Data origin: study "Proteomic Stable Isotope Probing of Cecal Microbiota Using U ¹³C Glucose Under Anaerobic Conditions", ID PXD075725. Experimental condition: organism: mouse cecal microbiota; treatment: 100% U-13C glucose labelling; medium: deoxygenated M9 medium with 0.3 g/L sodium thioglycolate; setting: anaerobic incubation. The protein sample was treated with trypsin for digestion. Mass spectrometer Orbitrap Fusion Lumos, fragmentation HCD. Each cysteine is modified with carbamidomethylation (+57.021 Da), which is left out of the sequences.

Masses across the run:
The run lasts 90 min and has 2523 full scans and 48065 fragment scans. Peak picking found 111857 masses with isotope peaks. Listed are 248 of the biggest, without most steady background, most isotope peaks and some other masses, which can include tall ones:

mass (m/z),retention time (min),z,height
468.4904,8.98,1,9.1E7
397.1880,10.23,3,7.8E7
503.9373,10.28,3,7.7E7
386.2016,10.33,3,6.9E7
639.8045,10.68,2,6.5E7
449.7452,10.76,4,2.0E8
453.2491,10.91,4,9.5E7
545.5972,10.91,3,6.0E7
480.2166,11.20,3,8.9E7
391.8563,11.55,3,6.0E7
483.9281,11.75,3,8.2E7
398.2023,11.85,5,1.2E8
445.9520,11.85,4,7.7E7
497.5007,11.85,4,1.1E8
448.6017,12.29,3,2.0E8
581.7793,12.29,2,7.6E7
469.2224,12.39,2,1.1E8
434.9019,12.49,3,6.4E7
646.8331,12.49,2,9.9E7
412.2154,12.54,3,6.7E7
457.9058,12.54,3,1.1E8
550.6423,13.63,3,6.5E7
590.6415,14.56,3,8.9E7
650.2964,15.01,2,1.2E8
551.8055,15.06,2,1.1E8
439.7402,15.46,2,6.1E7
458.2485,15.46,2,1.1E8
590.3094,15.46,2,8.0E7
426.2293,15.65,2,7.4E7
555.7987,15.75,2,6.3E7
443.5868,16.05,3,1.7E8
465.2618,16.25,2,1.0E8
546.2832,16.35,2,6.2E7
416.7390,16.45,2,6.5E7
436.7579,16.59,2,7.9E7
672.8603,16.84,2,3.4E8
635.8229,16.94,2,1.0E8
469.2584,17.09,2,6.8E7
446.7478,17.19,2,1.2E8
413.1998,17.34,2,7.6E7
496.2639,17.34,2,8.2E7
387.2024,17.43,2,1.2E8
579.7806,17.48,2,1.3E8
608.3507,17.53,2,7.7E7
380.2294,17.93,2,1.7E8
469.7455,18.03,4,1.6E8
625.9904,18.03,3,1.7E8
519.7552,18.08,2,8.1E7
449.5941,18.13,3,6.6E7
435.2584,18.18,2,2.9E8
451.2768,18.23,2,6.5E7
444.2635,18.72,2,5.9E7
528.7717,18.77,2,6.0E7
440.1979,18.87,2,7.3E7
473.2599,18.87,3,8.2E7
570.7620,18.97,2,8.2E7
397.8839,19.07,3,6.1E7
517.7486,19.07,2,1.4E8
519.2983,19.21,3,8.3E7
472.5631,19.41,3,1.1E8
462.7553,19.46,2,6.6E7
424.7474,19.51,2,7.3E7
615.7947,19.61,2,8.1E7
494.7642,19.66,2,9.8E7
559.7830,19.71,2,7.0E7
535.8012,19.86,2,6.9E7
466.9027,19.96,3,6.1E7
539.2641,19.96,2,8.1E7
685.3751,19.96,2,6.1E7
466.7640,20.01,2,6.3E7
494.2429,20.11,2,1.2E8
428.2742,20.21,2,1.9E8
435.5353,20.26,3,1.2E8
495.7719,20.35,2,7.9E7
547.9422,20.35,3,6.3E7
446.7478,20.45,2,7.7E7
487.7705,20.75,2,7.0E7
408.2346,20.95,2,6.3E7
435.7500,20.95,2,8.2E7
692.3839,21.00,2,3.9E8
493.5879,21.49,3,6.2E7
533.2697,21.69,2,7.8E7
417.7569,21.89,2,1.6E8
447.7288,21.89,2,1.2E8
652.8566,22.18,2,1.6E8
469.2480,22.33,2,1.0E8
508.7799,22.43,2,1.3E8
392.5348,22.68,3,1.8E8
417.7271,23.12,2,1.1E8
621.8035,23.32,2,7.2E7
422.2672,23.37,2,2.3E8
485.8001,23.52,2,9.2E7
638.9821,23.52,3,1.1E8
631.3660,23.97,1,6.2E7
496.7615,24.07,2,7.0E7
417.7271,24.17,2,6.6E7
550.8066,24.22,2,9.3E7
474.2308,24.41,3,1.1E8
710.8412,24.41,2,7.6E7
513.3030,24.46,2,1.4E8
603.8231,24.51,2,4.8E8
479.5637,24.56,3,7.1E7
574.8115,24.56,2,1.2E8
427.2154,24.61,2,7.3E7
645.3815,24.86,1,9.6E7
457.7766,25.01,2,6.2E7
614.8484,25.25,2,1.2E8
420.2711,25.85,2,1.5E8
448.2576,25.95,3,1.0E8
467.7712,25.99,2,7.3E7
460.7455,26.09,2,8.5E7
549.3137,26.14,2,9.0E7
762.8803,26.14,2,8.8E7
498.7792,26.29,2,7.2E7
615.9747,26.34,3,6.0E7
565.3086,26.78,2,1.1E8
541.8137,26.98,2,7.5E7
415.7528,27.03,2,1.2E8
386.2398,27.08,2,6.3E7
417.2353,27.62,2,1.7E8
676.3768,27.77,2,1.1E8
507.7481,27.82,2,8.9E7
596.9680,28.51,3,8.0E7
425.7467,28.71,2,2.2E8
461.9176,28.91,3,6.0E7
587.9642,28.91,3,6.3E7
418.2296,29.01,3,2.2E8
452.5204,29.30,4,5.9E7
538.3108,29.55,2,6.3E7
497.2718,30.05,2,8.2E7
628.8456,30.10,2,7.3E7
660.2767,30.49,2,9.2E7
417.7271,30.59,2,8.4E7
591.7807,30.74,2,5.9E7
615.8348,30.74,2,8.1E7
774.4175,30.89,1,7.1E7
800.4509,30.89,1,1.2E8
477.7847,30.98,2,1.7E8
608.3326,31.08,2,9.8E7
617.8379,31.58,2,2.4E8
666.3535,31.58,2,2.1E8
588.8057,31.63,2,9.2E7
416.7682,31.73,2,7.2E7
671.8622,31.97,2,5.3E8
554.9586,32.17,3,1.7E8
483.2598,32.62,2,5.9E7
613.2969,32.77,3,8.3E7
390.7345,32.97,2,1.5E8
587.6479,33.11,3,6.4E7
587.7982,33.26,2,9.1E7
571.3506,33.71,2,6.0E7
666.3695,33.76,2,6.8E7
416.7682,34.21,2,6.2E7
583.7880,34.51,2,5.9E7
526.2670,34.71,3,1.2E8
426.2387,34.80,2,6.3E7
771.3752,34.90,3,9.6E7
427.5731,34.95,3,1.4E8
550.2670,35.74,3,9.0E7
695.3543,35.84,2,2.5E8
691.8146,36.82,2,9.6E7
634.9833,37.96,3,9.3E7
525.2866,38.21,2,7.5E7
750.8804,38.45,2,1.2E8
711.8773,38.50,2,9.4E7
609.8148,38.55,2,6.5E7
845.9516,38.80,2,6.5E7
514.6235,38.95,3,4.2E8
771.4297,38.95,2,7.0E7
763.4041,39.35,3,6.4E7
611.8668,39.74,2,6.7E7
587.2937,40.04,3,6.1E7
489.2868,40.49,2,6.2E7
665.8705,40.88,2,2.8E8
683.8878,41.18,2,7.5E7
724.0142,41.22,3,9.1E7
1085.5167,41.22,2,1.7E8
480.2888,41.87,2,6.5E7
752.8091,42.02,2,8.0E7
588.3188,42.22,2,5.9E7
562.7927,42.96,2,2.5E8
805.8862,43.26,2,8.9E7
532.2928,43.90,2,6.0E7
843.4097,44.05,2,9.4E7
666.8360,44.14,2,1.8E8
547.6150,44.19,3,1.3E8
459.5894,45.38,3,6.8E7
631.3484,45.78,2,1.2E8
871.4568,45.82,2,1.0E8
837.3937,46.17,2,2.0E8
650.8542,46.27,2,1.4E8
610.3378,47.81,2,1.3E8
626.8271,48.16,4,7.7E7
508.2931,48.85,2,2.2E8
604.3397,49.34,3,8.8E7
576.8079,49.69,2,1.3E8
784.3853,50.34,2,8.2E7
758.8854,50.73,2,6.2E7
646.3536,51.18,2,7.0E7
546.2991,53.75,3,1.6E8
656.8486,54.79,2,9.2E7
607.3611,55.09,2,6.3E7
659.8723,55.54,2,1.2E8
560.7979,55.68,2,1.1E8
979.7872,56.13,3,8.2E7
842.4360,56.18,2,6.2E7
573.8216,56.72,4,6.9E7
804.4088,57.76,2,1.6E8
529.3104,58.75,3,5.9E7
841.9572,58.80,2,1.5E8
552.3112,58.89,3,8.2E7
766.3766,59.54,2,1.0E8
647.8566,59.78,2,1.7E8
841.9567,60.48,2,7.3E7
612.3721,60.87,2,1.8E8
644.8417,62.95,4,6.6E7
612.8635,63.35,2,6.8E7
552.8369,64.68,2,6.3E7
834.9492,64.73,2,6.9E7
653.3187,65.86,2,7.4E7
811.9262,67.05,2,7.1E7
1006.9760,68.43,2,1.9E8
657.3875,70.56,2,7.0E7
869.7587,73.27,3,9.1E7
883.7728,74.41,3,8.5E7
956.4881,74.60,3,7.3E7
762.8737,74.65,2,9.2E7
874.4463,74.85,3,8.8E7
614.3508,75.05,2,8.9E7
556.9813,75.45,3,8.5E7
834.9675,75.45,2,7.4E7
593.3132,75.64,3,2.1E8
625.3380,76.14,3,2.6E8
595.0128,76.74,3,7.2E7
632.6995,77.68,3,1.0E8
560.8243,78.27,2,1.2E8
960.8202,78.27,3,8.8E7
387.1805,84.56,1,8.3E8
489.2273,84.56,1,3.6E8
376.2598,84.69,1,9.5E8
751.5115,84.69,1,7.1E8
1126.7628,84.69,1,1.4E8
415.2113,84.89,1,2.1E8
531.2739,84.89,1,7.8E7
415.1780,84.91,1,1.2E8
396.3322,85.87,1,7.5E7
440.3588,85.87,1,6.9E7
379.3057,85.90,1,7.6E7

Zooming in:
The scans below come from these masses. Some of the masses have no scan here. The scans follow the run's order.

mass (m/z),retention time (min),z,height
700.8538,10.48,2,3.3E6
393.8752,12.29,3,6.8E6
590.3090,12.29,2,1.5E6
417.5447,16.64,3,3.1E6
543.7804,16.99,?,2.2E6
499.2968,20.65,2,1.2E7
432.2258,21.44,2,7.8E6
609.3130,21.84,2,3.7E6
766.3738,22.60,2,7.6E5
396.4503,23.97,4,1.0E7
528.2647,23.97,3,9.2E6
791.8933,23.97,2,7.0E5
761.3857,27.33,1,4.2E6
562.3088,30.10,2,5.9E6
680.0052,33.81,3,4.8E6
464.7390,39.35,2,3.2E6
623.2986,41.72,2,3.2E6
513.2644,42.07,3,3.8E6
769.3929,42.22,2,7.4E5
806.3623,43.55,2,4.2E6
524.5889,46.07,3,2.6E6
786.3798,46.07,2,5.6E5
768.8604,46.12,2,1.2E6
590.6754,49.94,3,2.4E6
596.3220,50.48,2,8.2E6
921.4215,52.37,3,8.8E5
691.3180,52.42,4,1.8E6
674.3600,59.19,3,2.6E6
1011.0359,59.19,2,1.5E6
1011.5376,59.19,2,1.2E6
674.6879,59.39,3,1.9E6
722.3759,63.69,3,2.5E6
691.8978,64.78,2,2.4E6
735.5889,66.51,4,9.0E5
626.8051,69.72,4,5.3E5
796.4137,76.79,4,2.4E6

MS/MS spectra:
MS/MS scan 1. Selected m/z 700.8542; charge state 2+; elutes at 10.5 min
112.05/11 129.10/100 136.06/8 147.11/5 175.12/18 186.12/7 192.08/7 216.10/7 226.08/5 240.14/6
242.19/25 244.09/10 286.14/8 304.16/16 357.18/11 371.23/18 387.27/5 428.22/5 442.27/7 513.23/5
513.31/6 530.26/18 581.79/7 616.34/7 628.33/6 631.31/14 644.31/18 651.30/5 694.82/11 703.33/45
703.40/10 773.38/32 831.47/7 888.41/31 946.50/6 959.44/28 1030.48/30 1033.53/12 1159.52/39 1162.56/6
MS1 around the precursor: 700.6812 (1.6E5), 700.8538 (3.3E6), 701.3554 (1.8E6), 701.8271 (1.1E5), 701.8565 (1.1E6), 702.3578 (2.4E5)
Annotated peaks: no ion series assigned
Ranking: no confident match

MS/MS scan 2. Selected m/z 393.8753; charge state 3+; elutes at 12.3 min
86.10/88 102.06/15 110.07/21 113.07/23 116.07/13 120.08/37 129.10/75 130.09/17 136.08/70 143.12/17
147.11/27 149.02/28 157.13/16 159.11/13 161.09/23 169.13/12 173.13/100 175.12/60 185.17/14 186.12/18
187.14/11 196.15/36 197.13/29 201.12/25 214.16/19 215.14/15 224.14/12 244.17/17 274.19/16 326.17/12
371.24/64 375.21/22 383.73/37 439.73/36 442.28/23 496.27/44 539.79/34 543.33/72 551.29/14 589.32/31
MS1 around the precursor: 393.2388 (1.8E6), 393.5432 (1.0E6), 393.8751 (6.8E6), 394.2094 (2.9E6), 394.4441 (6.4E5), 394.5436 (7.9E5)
Annotated peaks:
| m/z | ion |
|---|---|
| 175.12 | y1 +R |
| 375.21 | y6^2+ |
| 439.73 | y7^2+ +E |
| 496.27 | y8^2+ +L |
| 539.79 | y9^2+ +S |
| 161.09 | a2 |
| 86.10 | immonium L/I |
| 102.06 | immonium E |
| 136.08 | immonium Y |
Ranking:
- TSLEAYSRPR | 99%

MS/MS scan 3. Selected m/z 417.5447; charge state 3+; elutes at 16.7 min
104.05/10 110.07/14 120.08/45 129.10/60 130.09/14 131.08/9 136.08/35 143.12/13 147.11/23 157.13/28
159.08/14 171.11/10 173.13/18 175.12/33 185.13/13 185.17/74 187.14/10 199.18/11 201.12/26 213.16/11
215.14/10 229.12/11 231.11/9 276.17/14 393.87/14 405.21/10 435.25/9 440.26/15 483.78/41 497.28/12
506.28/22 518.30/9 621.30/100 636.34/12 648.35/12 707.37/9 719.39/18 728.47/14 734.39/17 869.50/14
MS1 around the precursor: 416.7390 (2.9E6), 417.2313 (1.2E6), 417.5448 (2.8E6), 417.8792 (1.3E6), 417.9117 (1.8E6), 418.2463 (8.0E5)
Annotated peaks:
| m/z | ion |
|---|---|
| 175.12 | y1 +R |
| 276.17 | y2 +T |
| 405.21 | y3 +E |
| 518.30 | y4 +I |
| 393.87 | y9^3+ |
| 120.08 | immonium F |
Ranking:
- APECFKIETR | 90%

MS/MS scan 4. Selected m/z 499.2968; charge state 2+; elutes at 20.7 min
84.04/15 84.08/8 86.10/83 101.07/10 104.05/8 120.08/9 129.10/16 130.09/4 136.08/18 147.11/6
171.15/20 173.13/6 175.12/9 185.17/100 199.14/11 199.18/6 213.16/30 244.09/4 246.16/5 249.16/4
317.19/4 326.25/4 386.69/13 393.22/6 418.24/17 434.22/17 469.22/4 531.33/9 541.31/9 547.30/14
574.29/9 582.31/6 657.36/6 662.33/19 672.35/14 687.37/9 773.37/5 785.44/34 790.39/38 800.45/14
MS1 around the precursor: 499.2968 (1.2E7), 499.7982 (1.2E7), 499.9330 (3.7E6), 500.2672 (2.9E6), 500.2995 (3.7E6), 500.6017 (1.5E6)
Annotated peaks:
| m/z | ion |
|---|---|
| 147.11 | y1 +K |
| 541.31 | y5 |
| 672.35 | y6 +M |
| 785.44 | y7 +L |
| 393.22 | y7^2+ |
| 213.16 | b2 +VI |
| 326.25 | b3 +L |
| 129.10 | y1-H2O |
| 130.09 | y1-NH3 |
| 185.17 | a2 |
| 469.22 | internal LMSH |
| 84.08 | immonium K-NH3 |
| 86.10 | immonium L/I |
| 104.05 | immonium M |
Ranking:
- VILMSHLGK | 98%

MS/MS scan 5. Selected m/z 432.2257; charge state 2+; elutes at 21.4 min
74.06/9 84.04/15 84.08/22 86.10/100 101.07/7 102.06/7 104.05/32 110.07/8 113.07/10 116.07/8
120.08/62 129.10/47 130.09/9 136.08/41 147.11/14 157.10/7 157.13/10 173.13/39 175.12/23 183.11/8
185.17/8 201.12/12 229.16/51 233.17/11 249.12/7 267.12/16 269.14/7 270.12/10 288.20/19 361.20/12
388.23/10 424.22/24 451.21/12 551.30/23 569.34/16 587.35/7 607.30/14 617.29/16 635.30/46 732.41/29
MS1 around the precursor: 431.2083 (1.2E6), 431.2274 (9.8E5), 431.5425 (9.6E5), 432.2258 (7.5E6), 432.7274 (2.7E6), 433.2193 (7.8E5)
Annotated peaks:
| m/z | ion |
|---|---|
| 229.16 | y2 +PL |
| 569.34 | y5 +RPS |
| 732.41 | y6 +Y |
| 451.21 | b3 +MYR |
| 635.30 | b5 +PS |
| 617.29 | b5-H2O |
| 267.12 | a2 |
| 607.30 | a5 |
| 86.10 | immonium L/I |
| 104.05 | immonium M |
| 136.08 | immonium Y |
Ranking:
- MYRPSPL | 95%

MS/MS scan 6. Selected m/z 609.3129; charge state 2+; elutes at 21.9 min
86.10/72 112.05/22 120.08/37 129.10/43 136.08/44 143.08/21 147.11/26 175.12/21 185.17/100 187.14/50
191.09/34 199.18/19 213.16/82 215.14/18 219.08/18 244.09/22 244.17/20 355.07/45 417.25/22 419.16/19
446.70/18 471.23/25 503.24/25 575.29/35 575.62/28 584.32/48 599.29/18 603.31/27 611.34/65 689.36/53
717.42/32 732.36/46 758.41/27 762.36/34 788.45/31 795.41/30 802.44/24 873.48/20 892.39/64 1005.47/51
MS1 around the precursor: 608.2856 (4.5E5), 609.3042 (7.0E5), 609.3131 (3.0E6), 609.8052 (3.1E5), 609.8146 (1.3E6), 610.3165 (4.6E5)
Annotated peaks:
| m/z | ion |
|---|---|
| 147.11 | y1 +K |
| 417.25 | y4 +GNV |
| 603.31 | y6 +AD |
| 732.36 | y7 +E |
| 892.39 | y8 +C |
| 446.70 | y8^2+ |
| 1005.47 | y9 +L |
| 503.24 | y9^2+ |
| 213.16 | b2 +VL |
| 129.10 | y1-H2O |
| 185.17 | a2 |
| 244.09 | internal ADG |
| 86.10 | immonium L/I |
Ranking:
- VLLCEADGNVK | 99%

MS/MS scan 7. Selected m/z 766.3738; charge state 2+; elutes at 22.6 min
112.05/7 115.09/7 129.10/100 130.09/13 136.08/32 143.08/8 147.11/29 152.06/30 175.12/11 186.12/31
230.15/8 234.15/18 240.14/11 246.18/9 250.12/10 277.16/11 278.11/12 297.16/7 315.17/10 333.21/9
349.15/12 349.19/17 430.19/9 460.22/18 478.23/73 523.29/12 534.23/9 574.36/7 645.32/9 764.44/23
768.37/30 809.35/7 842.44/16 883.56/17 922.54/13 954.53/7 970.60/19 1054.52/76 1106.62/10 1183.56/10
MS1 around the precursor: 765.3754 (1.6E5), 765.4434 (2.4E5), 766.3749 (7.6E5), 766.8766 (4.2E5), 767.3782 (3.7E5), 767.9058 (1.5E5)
Annotated peaks:
| m/z | ion |
|---|---|
| 147.11 | y1 +K |
| 246.18 | y2 +V |
| 523.29 | y4 +NY |
| 842.44 | y7 +GYV |
| 1054.52 | y9 +PD |
| 1183.56 | y10 +E |
| 349.19 | b3 +YGK |
| 478.23 | b4 +E |
| 129.10 | y1-H2O |
| 130.09 | y1-NH3 |
| 460.22 | b4-H2O |
| 297.16 | internal GKE-H2O |
| 315.17 | internal GKE |
| 136.08 | immonium Y |
Ranking:
- YGKEPDGYVNYVK | 99%

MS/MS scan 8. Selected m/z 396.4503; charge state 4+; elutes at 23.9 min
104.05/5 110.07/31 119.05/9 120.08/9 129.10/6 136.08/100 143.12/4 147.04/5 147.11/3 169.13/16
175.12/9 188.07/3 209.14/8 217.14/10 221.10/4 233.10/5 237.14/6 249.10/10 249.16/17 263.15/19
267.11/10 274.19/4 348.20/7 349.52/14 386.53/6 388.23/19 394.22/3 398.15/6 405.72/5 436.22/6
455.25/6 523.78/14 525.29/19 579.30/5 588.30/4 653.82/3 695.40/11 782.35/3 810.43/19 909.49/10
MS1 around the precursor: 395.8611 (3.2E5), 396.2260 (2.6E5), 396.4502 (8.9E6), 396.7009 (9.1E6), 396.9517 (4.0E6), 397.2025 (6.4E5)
Annotated peaks:
| m/z | ion |
|---|---|
| 175.12 | y1 +R |
| 274.19 | y2 +V |
| 388.23 | y3 +N |
| 525.29 | y4 +H |
| 263.15 | y4^2+ |
| 695.40 | y6 +GI |
| 348.20 | y6^2+ |
| 810.43 | y7 +D |
| 405.72 | y7^2+ |
| 909.49 | y8 +V |
| 455.25 | y8^2+ |
| 523.78 | y9^2+ +H |
| 349.52 | y9^3+ |
| 588.30 | y10^2+ +E |
| 653.82 | y11^2+ +M |
| 436.22 | y11^3+ |
| 579.30 | y10-H2O^2+ |
| 249.16 | a2 |
| 209.14 | internal HV-CO |
| 237.14 | internal HV |
| 249.10 | internal EH-H2O |
| 267.11 | internal EH |
| 398.15 | internal MEH |
| 104.05 | immonium M |
| 110.07 | immonium H |
| 136.08 | immonium Y |
Ranking:
- YLMEHVDGIHNVR | 99%

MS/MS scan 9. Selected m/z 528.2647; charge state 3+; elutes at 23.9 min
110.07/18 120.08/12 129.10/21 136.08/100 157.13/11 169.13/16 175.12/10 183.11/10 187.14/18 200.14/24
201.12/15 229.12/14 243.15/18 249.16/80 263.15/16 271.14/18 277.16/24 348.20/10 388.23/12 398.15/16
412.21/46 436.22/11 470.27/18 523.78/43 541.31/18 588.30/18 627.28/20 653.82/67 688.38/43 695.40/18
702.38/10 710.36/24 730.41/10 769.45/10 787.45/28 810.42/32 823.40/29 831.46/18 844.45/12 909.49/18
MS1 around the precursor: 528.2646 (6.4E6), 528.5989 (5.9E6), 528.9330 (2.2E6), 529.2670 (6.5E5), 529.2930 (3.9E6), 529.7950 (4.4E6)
The same neutral mass as scan 8, in a different charge state and at about the same time. Recurring here: that scan's y6, y6^2+, y7, y8, y9^2+, y10^2+, y11^2+ and y11^3+.
Annotated peaks:
| m/z | ion |
|---|---|
| 175.12 | y1 +R |
| 388.23 | y3 +NV |
| 263.15 | y4^2+ +H |
| 695.40 | y6 +GI |
| 348.20 | y6^2+ |
| 810.42 | y7 +D |
| 909.49 | y8 +V |
| 523.78 | y9^2+ +H |
| 588.30 | y10^2+ +E |
| 653.82 | y11^2+ +M |
| 436.22 | y11^3+ |
| 710.36 | y12^2+ +L |
| 277.16 | b2 +YL |
| 249.16 | a2 |
| 398.15 | internal MEH |
| 110.07 | immonium H |
| 136.08 | immonium Y |
Ranking:
- YLMEHVDGIHNVR | 99%

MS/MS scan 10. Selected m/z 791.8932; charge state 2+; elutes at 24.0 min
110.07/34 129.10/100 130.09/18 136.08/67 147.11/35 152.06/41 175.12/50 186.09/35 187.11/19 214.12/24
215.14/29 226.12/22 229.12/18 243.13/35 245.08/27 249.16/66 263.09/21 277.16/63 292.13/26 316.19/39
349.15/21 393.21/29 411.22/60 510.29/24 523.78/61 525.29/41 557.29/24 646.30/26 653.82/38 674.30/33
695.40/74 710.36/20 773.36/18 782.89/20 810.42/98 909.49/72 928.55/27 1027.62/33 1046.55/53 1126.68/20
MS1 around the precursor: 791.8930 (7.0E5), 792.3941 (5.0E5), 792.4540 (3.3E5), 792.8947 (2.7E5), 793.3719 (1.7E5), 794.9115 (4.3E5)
Same neutral mass as scan 8, in a different charge state and at about the same time. The peaks in common include scan 8's y1, y4, y6, y7, y8, y9^2+ and y11^2+.
Annotated peaks:
| m/z | ion |
|---|---|
| 175.12 | y1 +R |
| 525.29 | y4 +HNV |
| 695.40 | y6 +GI |
| 810.42 | y7 +D |
| 909.49 | y8 +V |
| 1046.55 | y9 +H |
| 523.78 | y9^2+ |
| 653.82 | y11^2+ +ME |
| 710.36 | y12^2+ +L |
| 277.16 | b2 +YL |
| 674.30 | b5 +MEH |
| 773.36 | b6 +V |
| 646.30 | b11-H2O^2+ |
| 249.16 | a2 |
| 782.89 | parent-H2O^2+ |
| 214.12 | internal NV |
| 110.07 | immonium H |
| 136.08 | immonium Y |
Ranking:
- YLMEHVDGIHNVR | 99%

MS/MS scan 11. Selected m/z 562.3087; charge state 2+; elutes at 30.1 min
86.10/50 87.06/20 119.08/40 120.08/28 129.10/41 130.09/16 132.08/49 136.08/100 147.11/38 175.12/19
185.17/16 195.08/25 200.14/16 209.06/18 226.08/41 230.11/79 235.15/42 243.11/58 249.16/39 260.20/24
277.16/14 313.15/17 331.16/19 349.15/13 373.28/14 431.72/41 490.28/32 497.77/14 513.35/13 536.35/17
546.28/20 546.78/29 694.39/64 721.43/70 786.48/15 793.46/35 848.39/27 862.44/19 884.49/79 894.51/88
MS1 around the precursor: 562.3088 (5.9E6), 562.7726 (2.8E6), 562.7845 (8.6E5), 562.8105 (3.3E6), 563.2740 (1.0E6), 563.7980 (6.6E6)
Annotated peaks:
| m/z | ion |
|---|---|
| 175.12 | y1 +R |
| 694.39 | y6 |
| 793.46 | y7 +V |
| 894.51 | y8 +T |
| 230.11 | b2 +TQ |
| 331.16 | b3 +T |
| 313.15 | b3-H2O |
| 86.10 | immonium L/I |
| 120.08 | immonium F |
Ranking:
- TQTVSTFLAR | 90%

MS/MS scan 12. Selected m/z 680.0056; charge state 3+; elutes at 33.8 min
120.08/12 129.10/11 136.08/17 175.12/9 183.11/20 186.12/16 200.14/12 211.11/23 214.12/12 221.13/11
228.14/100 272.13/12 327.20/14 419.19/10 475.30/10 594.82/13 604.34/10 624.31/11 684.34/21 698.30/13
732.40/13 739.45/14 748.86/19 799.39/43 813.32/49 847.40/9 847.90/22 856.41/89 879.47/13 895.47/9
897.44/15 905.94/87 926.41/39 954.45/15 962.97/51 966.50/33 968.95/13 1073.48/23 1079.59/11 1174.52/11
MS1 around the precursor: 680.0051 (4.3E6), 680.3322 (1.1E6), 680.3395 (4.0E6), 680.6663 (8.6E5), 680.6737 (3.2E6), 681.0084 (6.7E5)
Annotated peaks:
| m/z | ion |
|---|---|
| 475.30 | y4 |
| 604.34 | y5 +E |
| 732.40 | y6 +Q |
| 879.47 | y7 +F |
| 966.50 | y8 +S |
| 1079.59 | y9 +L |
| 684.34 | y11^2+ +CQ |
| 748.86 | y12^2+ +E |
| 799.39 | y13^2+ +T |
| 856.41 | y14^2+ +N |
| 905.94 | y15^2+ +V |
| 962.97 | y16^2+ +N |
| 228.14 | b2 +IN |
| 327.20 | b3 +V |
| 129.10 | y1-H2O |
| 847.40 | y14-H2O^2+ |
| 847.90 | y14-NH3^2+ |
| 897.44 | y15-NH3^2+ |
| 954.45 | y16-NH3^2+ |
| 211.11 | b2-NH3 |
| 200.14 | a2 |
| 186.12 | internal NV-CO |
| 214.12 | internal NV |
| 120.08 | immonium F |
Ranking:
- INVNTECQLSFQEATRK | 99%

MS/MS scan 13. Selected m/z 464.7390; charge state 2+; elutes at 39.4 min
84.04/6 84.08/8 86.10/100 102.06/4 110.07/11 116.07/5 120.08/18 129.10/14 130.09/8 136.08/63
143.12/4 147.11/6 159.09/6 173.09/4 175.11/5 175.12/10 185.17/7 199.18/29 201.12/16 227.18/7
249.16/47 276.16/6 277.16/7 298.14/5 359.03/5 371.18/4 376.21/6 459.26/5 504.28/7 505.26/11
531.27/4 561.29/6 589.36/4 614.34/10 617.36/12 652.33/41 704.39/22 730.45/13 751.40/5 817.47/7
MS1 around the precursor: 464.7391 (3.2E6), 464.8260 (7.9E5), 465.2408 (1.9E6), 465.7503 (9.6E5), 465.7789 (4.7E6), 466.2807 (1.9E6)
Annotated peaks: no ion series assigned
Ranking: unidentified

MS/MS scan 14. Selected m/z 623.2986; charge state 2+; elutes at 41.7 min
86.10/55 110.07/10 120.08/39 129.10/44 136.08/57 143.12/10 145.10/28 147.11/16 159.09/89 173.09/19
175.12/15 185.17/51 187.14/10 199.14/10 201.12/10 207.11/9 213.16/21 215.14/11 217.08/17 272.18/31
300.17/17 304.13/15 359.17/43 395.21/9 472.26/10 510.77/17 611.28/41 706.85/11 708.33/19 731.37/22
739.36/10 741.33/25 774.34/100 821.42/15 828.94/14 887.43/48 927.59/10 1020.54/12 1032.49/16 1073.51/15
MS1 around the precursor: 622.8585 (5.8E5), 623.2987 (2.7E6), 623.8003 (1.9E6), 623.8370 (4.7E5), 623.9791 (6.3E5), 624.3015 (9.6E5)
Annotated peaks:
| m/z | ion |
|---|---|
| 175.12 | y1 +R |
| 395.21 | y3 +YG |
| 611.28 | y5 +SE |
| 774.34 | y6 +Y |
| 887.43 | y7 +L |
| 1073.51 | y8 +W |
| 173.09 | b2 +TA |
| 359.17 | b3 +W |
| 472.26 | b4 +L |
| 145.10 | a2 |
| 217.08 | internal SE |
| 272.18 | internal WL-CO |
| 300.17 | internal WL |
| 86.10 | immonium L/I |
| 136.08 | immonium Y |
| 159.09 | immonium W |
Ranking:
- TAWLYSEYGR | 99%

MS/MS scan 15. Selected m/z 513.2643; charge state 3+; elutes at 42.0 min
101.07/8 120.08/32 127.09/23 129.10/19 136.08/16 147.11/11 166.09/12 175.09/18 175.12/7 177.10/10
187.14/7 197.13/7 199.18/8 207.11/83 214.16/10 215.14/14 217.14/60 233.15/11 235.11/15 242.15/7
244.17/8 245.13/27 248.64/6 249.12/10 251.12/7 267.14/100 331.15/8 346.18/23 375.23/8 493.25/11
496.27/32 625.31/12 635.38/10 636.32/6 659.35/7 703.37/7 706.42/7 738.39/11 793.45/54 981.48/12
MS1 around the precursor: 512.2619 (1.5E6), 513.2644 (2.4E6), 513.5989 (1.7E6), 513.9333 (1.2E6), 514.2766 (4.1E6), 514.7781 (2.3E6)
Annotated peaks:
| m/z | ion |
|---|---|
| 175.12 | y1 +R |
| 496.27 | y4 +PHS |
| 248.64 | y4^2+ |
| 625.31 | y5 +E |
| 738.39 | y6 +L |
| 981.48 | y8 +NE |
| 331.15 | b3 +AMQ |
| 659.35 | y11-H2O^2+ |
| 175.09 | a2 |
| 101.07 | immonium Q |
Ranking:
- AMQIINELEPHSR | 99%

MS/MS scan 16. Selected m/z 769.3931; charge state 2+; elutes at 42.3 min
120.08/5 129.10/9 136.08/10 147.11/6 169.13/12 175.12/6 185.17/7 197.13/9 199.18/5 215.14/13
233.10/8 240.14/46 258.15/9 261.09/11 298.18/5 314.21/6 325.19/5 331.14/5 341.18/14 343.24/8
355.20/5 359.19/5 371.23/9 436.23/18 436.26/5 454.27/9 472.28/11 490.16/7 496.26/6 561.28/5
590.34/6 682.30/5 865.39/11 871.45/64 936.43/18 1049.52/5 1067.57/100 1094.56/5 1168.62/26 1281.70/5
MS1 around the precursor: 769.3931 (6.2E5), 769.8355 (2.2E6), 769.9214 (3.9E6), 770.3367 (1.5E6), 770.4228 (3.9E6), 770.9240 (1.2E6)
Same neutral mass as scan 15, at another charge and at about the same time. The peaks in common include that scan's b3, y1 and y4.
Annotated peaks:
| m/z | ion |
|---|---|
| 175.12 | y1 +R |
| 496.26 | y4 +PHS |
| 1094.56 | y9 |
| 331.14 | b3 +AMQ |
Ranking:
- AMQIINELEPHSR | 55%

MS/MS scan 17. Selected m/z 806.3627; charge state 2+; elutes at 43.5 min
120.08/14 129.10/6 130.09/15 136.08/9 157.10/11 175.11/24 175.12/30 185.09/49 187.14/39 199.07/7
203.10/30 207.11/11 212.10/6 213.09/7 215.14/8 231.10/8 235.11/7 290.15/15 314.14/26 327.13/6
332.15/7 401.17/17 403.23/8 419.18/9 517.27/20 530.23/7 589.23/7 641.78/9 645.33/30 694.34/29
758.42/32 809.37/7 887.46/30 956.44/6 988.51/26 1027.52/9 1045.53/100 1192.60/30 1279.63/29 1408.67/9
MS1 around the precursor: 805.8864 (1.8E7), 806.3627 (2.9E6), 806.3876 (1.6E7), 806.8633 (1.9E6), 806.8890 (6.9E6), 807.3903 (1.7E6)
Annotated peaks:
| m/z | ion |
|---|---|
| 694.34 | y6 |
| 809.37 | y7 +D |
| 956.44 | y8 +F |
| 641.78 | y11^2+ +PND |
| 215.14 | b2 +TI |
| 129.10 | y1-H2O |
| 130.09 | y1-NH3 |
| 187.14 | a2 |
| 120.08 | immonium F |
| 136.08 | immonium Y |
Ranking:
- TIDPNDFDPDATYK | 90%

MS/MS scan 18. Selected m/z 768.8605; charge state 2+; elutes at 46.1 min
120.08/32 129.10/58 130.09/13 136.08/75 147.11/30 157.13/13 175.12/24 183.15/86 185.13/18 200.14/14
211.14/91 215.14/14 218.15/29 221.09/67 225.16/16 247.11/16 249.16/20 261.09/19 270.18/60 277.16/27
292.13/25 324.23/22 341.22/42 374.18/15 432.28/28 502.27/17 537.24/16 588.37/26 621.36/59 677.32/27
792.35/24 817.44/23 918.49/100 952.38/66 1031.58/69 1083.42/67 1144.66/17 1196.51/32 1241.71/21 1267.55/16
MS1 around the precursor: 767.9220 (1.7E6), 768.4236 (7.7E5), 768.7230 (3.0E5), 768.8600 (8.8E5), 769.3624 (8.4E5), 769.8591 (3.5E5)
Annotated peaks:
| m/z | ion |
|---|---|
| 175.12 | y1 +R |
| 677.32 | y6 |
| 792.35 | y7 +D |
| 952.38 | y8 +C |
| 1083.42 | y9 +M |
| 1196.51 | y10 +L |
| 1267.55 | y11 +A |
| 270.18 | b3 +GVL |
| 341.22 | b4 +A |
| 129.10 | a2 |
Ranking:
- GVLALMCDSTNAER | 99%

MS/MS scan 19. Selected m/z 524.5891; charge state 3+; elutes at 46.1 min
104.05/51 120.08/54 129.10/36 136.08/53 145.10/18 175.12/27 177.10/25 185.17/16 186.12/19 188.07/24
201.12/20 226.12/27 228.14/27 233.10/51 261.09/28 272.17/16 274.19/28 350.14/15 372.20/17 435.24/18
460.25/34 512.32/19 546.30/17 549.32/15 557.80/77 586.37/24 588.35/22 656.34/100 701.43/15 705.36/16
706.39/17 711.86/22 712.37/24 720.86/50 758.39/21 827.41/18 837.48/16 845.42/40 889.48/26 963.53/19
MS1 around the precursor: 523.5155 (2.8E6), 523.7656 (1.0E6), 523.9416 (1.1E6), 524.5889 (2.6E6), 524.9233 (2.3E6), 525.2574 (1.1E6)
Annotated peaks:
| m/z | ion |
|---|---|
| 175.12 | y1 +R |
| 274.19 | y2 +V |
| 460.25 | y4 +GE |
| 588.35 | y5 +K |
| 701.43 | y6 +L |
| 963.53 | y8 +DF |
| 546.30 | y9^2+ +Q |
| 656.34 | y11^2+ +GY |
| 720.86 | y12^2+ +E |
| 261.09 | b2 +ME |
| 711.86 | y12-H2O^2+ |
| 233.10 | a2 |
| 186.12 | internal KG |
| 350.14 | internal EGY |
| 104.05 | immonium M |
| 120.08 | immonium F |
| 136.08 | immonium Y |
Ranking:
- MEGYQDFLKGEVR | 99%

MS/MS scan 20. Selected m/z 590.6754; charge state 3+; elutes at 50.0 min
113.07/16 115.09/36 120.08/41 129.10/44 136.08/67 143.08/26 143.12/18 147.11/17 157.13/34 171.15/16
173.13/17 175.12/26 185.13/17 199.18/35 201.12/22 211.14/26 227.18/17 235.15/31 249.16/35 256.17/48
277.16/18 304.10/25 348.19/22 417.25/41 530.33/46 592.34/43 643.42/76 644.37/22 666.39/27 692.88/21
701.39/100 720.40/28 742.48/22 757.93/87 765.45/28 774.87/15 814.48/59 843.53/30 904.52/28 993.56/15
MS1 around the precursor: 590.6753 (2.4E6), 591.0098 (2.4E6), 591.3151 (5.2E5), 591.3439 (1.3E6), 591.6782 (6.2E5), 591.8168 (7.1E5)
Annotated peaks:
| m/z | ion |
|---|---|
| 175.12 | y1 +R |
| 417.25 | y3 +LE |
| 530.33 | y4 +L |
| 643.42 | y5 +L |
| 742.48 | y6 +V |
| 843.53 | y7 +T |
| 644.37 | y11^2+ |
| 701.39 | y12^2+ +N |
| 757.93 | y13^2+ +L |
| 814.48 | y14^2+ +L |
| 143.08 | b2 +AA |
| 256.17 | b3 +L |
| 592.34 | y10-NH3^2+ |
| 692.88 | y12-NH3^2+ |
| 115.09 | a2 |
| 157.13 | internal AL-CO |
| 173.13 | internal TV-CO |
| 185.13 | internal AL |
| 199.18 | internal LL-CO |
| 201.12 | internal TV |
| 227.18 | internal LL |
Ranking:
- AALLNSDNKTVLLLER | 99%

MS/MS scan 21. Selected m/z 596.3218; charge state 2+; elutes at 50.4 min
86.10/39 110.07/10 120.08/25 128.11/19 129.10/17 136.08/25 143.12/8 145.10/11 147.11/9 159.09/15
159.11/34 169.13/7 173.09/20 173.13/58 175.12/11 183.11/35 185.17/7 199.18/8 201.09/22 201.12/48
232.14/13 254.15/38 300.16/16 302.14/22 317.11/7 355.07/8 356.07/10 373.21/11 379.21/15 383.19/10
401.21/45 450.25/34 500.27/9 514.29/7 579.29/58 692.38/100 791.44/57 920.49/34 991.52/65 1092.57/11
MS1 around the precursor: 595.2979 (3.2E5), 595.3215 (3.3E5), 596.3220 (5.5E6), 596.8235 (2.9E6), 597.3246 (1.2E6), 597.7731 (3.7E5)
Annotated peaks:
| m/z | ion |
|---|---|
| 175.12 | y1 +R |
| 232.14 | y2 +G |
| 379.21 | y3 +F |
| 450.25 | y4 +A |
| 579.29 | y5 +E |
| 692.38 | y6 +L |
| 791.44 | y7 +V |
| 920.49 | y8 +E |
| 991.52 | y9 +A |
| 1092.57 | y10 +T |
| 201.12 | b2 +VT |
| 401.21 | b4 +AE |
| 500.27 | b5 +V |
| 183.11 | b2-H2O |
| 254.15 | b3-H2O |
| 383.19 | b4-H2O |
| 173.13 | a2 |
| 373.21 | a4 |
| 145.10 | internal TA-CO |
| 173.09 | internal TA |
| 201.09 | internal AE |
| 300.16 | internal AEV |
| 302.14 | internal TAE |
| 86.10 | immonium L/I |
| 120.08 | immonium F |
Ranking:
- VTAEVLEAFGR | 99%

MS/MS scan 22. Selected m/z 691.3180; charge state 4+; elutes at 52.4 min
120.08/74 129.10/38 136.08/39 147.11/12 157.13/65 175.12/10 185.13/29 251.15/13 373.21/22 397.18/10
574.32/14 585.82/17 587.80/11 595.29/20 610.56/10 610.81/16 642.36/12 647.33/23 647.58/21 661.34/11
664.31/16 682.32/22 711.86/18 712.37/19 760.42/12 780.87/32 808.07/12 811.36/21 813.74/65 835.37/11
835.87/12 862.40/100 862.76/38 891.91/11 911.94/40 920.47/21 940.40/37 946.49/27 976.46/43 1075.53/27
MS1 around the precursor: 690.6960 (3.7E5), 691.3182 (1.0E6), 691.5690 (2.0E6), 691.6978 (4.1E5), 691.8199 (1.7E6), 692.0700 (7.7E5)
Annotated peaks:
| m/z | ion |
|---|---|
| 175.12 | y1 +R |
| 780.87 | y12^2+ |
| 862.40 | y13^2+ +Y |
| 911.94 | y14^2+ +V |
| 976.46 | y15^2+ +E |
| 251.15 | b2 +HL |
| 595.29 | b5 +TEN |
| 682.32 | b6 +S |
| 811.36 | b7 +E |
| 940.40 | b8 +E |
| 664.31 | b6-H2O |
| 397.18 | b7-H2O^2+ |
| 120.08 | immonium F |
| 136.08 | immonium Y |
Ranking:
- HLTENSEEVYMRPEYGDFNLYR | 90%

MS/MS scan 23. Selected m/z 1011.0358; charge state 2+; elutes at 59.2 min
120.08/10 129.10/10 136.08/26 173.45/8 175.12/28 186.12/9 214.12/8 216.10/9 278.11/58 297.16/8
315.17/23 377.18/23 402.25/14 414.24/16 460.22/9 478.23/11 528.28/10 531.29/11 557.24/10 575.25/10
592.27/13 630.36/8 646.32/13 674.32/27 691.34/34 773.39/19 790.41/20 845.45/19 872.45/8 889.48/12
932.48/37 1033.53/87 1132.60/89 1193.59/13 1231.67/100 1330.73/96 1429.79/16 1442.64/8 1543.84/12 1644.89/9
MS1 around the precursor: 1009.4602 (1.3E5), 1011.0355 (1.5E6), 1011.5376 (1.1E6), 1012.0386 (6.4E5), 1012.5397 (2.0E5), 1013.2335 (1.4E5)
Annotated peaks:
| m/z | ion |
|---|---|
| 175.12 | y1 +R |
| 402.25 | y3 +QV |
| 531.29 | y4 +E |
| 630.36 | y5 +V |
| 845.45 | y7 +SQ |
| 932.48 | y8 +S |
| 1033.53 | y9 +T |
| 1132.60 | y10 +V |
| 1231.67 | y11 +V |
| 1330.73 | y12 +V |
| 1429.79 | y13 +V |
| 1543.84 | y14 +N |
| 1644.89 | y15 +T |
| 278.11 | b2 +YN |
| 377.18 | b3 +V |
| 478.23 | b4 +T |
| 592.27 | b5 +N |
| 691.34 | b6 +V |
| 790.41 | b7 +V |
| 889.48 | b8 +V |
| 460.22 | b4-H2O |
| 575.25 | b5-NH3 |
| 674.32 | b6-NH3 |
| 773.39 | b7-NH3 |
| 872.45 | b8-NH3 |
| 186.12 | internal NV-CO |
| 214.12 | internal NV |
| 216.10 | internal TN |
| 297.16 | internal NVT-H2O |
| 315.17 | internal NVT |
| 414.24 | internal VTNV |
| 136.08 | immonium Y |
Ranking:
- YNVTNVVVVTSSQVEQVR | 99%

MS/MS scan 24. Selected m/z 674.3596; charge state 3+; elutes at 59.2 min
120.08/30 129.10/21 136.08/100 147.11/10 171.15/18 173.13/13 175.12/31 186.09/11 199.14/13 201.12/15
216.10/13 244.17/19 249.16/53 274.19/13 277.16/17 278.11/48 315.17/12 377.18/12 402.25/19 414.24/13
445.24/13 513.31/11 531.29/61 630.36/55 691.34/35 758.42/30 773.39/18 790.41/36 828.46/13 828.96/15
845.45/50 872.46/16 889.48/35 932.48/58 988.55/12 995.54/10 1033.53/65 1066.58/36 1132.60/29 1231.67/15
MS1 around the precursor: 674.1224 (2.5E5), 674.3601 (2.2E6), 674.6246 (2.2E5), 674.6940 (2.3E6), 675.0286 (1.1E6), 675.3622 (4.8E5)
Same neutral mass as scan 23, in a different charge state and at about the same time. Recurring here: scan 23's y3, y4, y5, y7, y8, y9, y10 and y11.
Annotated peaks:
| m/z | ion |
|---|---|
| 175.12 | y1 +R |
| 274.19 | y2 +V |
| 402.25 | y3 +Q |
| 531.29 | y4 +E |
| 630.36 | y5 +V |
| 758.42 | y6 +Q |
| 845.45 | y7 +S |
| 932.48 | y8 +S |
| 1033.53 | y9 +T |
| 1132.60 | y10 +V |
| 1231.67 | y11 +V |
| 278.11 | b2 +YN |
| 377.18 | b3 +V |
| 691.34 | b6 +TNV |
| 790.41 | b7 +V |
| 889.48 | b8 +V |
| 988.55 | b9 +V |
| 773.39 | b7-NH3 |
| 872.46 | b8-NH3 |
| 171.15 | internal VV-CO |
| 173.13 | internal VT-CO |
| 199.14 | internal VV |
| 201.12 | internal VT |
| 216.10 | internal TN |
| 315.17 | internal NVT |
| 414.24 | internal VTNV |
| 136.08 | immonium Y |
Ranking:
- YNVTNVVVVTSSQVEQVR | 99%

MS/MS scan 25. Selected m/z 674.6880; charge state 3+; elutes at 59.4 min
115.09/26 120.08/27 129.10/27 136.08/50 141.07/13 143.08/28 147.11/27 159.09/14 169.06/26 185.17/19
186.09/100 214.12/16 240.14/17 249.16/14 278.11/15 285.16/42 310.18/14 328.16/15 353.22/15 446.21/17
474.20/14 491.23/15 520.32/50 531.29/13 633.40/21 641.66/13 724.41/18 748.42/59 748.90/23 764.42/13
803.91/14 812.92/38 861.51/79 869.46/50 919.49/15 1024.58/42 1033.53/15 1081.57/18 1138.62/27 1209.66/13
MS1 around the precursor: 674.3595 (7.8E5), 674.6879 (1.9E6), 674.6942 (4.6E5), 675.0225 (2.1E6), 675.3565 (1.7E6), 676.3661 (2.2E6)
Annotated peaks:
| m/z | ion |
|---|---|
| 147.11 | y1 +K |
| 1024.58 | y9 |
| 1138.62 | y10 +N |
| 812.92 | y14^2+ |
| 869.46 | y15^2+ +I |
| 214.12 | b2 +NV |
| 285.16 | b3 +A |
| 129.10 | y1-H2O |
| 803.91 | y14-H2O^2+ |
Ranking:
- NVAIEDIENTALRDLAHK | 75%

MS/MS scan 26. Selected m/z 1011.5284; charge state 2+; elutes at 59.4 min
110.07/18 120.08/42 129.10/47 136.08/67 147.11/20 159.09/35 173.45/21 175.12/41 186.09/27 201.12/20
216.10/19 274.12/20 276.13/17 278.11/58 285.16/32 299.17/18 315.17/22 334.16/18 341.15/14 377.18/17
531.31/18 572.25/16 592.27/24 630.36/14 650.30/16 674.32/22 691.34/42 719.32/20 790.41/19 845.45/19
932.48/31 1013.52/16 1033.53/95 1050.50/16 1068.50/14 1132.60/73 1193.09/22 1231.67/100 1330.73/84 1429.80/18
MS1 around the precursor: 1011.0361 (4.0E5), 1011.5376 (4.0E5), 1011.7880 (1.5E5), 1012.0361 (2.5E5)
Annotated peaks:
| m/z | ion |
|---|---|
| 175.12 | y1 +R |
| 630.36 | y5 |
| 845.45 | y7 +SQ |
| 932.48 | y8 +S |
| 1033.53 | y9 +T |
| 1132.60 | y10 +V |
| 1231.67 | y11 +V |
| 1330.73 | y12 +V |
| 1429.80 | y13 +V |
| 278.11 | b2 +YN |
| 377.18 | b3 +V |
| 592.27 | b5 +TN |
| 691.34 | b6 +V |
| 790.41 | b7 +V |
| 674.32 | b6-NH3 |
| 201.12 | internal VT |
| 216.10 | internal TN |
| 315.17 | internal NVT |
| 136.08 | immonium Y |
Ranking:
- YNVTNVVVVTSSQVEQVR at M+1 | 90%

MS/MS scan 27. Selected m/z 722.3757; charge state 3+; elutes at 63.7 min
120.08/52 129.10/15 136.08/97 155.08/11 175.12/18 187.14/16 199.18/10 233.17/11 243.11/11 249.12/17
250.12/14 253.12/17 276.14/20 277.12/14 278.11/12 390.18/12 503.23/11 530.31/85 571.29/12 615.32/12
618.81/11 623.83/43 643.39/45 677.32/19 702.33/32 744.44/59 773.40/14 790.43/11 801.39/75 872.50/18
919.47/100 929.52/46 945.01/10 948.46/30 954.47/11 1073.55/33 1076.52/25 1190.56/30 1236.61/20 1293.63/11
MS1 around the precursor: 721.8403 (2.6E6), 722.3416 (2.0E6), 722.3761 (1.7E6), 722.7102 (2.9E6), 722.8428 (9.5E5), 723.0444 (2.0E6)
Annotated peaks:
| m/z | ion |
|---|---|
| 175.12 | y1 +R |
| 530.31 | y5 |
| 643.39 | y6 +I |
| 744.44 | y7 +T |
| 872.50 | y8 +Q |
| 929.52 | y9 +G |
| 623.83 | y12^2+ +PGY |
| 945.01 | y17^2+ |
| 277.12 | b2 +FE |
| 790.43 | b6 |
| 919.47 | b7 +E |
| 1073.55 | b9 +PG |
| 1236.61 | b10 +Y |
| 618.81 | b10^2+ |
| 1293.63 | b11 +G |
| 615.32 | y12-NH3^2+ |
| 773.40 | b6-NH3 |
| 249.12 | a2 |
| 155.08 | internal PG |
| 243.11 | internal GNA |
| 278.11 | internal GYG |
| 503.23 | internal PGYGQ |
| 120.08 | immonium F |
| 136.08 | immonium Y |
Ranking:
- FEFRPLEPGYGQTIGNALR | 99%

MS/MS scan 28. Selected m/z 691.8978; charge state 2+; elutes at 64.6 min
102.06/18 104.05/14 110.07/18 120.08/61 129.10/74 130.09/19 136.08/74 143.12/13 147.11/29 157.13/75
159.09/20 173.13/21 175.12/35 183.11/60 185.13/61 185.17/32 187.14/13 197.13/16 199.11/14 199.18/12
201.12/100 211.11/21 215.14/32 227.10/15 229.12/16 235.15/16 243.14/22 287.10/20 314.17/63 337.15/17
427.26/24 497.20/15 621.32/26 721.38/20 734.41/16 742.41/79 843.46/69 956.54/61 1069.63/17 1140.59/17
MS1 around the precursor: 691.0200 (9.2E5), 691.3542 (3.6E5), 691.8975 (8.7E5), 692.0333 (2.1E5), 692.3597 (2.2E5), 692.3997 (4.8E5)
Annotated peaks:
| m/z | ion |
|---|---|
| 175.12 | y1 +R |
| 742.41 | y6 |
| 843.46 | y7 +T |
| 956.54 | y8 +L |
| 1069.63 | y9 +I |
| 185.13 | b2 +AL |
| 314.17 | b3 +E |
| 427.26 | b4 +I |
| 157.13 | a2 |
| 102.06 | immonium E |
Ranking:
- ALEILTPEEIVR | 99%

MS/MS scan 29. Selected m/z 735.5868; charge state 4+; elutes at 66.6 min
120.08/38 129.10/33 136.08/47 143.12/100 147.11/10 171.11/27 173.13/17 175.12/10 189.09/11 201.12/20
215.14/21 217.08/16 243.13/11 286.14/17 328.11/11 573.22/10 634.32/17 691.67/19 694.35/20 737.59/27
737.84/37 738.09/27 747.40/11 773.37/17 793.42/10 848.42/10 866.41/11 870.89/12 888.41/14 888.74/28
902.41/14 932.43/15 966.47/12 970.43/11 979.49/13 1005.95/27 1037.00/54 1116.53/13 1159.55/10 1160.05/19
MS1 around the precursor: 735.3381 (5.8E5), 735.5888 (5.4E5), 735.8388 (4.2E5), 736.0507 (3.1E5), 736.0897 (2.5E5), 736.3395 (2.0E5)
Annotated peaks: no ion series assigned
Ranking: unassigned

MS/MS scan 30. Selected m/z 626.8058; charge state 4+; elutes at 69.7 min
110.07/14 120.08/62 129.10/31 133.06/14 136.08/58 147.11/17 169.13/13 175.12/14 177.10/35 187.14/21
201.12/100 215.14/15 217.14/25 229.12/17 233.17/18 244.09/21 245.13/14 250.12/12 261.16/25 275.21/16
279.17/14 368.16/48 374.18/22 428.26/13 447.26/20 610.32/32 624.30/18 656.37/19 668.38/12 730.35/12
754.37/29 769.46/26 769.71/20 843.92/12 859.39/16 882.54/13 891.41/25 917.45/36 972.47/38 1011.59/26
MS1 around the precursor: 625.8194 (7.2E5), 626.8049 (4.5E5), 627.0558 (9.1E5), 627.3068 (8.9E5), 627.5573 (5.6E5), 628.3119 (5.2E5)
Annotated peaks:
| m/z | ion |
|---|---|
| 147.11 | y1 +K |
| 275.21 | y2 +K |
| 447.26 | y4 +GD |
| 610.32 | y5 +Y |
| 754.37 | y18^3+ |
| 244.09 | b2 +DQ |
| 891.41 | b14^2+ |
| 129.10 | y1-H2O |
| 110.07 | immonium H |
| 120.08 | immonium F |
| 136.08 | immonium Y |
Ranking:
- DQIEHFFDNVHVWNIYGDKK | 90%

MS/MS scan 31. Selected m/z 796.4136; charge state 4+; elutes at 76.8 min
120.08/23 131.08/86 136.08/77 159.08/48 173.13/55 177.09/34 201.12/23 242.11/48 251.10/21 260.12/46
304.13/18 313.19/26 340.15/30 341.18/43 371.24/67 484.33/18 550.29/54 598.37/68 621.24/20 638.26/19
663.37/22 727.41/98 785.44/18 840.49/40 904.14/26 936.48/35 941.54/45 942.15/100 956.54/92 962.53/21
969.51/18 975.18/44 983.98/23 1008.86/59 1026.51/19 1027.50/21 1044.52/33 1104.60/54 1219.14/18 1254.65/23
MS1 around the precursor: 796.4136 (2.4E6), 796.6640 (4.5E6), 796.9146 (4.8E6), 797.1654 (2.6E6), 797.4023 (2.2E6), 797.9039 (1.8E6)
Annotated peaks:
| m/z | ion |
|---|---|
| 371.24 | y3 +PVR |
| 484.33 | y4 +L |
| 598.37 | y5 +N |
| 727.41 | y6 +E |
| 840.49 | y7 +L |
| 941.54 | y8 +T |
| 1104.60 | y9 +Y |
| 1219.14 | y20^2+ |
| 904.14 | y23^3+ +SSV |
| 942.15 | y24^3+ +N |
| 975.18 | y25^3+ +V |
| 1008.86 | y26^3+ +T |
| 159.08 | b2 +SA |
| 260.12 | b3 +T |
| 242.11 | b3-H2O |
| 341.18 | b4-H2O |
| 131.08 | a2 |
| 173.13 | internal TV-CO |
| 201.12 | internal TV |
| 136.08 | immonium Y |
Ranking:
- SATVNSSVSDVEKYRDNIIYTLENLPVR | 90%

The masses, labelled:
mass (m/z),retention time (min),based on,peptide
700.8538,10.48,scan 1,not assigned
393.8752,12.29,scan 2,TSLEAYSRPR
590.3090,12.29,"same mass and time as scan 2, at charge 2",TSLEAYSRPR
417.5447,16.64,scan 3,APECFKIETR
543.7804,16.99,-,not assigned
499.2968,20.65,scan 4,VILMSHLGK
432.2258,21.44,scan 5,MYRPSPL
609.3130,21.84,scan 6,VLLCEADGNVK
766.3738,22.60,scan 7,YGKEPDGYVNYVK
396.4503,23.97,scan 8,YLMEHVDGIHNVR
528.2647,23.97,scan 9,YLMEHVDGIHNVR
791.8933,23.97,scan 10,YLMEHVDGIHNVR
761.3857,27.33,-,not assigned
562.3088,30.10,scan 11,TQTVSTFLAR
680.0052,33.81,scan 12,INVNTECQLSFQEATRK
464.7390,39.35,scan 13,not assigned
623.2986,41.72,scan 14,TAWLYSEYGR
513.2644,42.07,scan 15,AMQIINELEPHSR
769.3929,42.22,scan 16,AMQIINELEPHSR (uncertain)
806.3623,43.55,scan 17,TIDPNDFDPDATYK
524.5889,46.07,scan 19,MEGYQDFLKGEVR
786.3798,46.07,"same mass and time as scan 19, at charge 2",MEGYQDFLKGEVR
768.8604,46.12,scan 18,GVLALMCDSTNAER
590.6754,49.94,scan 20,AALLNSDNKTVLLLER
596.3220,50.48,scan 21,VTAEVLEAFGR
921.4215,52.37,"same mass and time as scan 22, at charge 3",HLTENSEEVYMRPEYGDFNLYR
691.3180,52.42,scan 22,HLTENSEEVYMRPEYGDFNLYR
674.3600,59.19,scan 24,YNVTNVVVVTSSQVEQVR
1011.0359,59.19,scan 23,YNVTNVVVVTSSQVEQVR
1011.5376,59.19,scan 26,YNVTNVVVVTSSQVEQVR at M+1
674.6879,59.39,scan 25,NVAIEDIENTALRDLAHK (uncertain)
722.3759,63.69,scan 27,FEFRPLEPGYGQTIGNALR
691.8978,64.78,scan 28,ALEILTPEEIVR
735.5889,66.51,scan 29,not assigned
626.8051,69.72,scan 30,DQIEHFFDNVHVWNIYGDKK
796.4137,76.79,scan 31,SATVNSSVSDVEKYRDNIIYTLENLPVR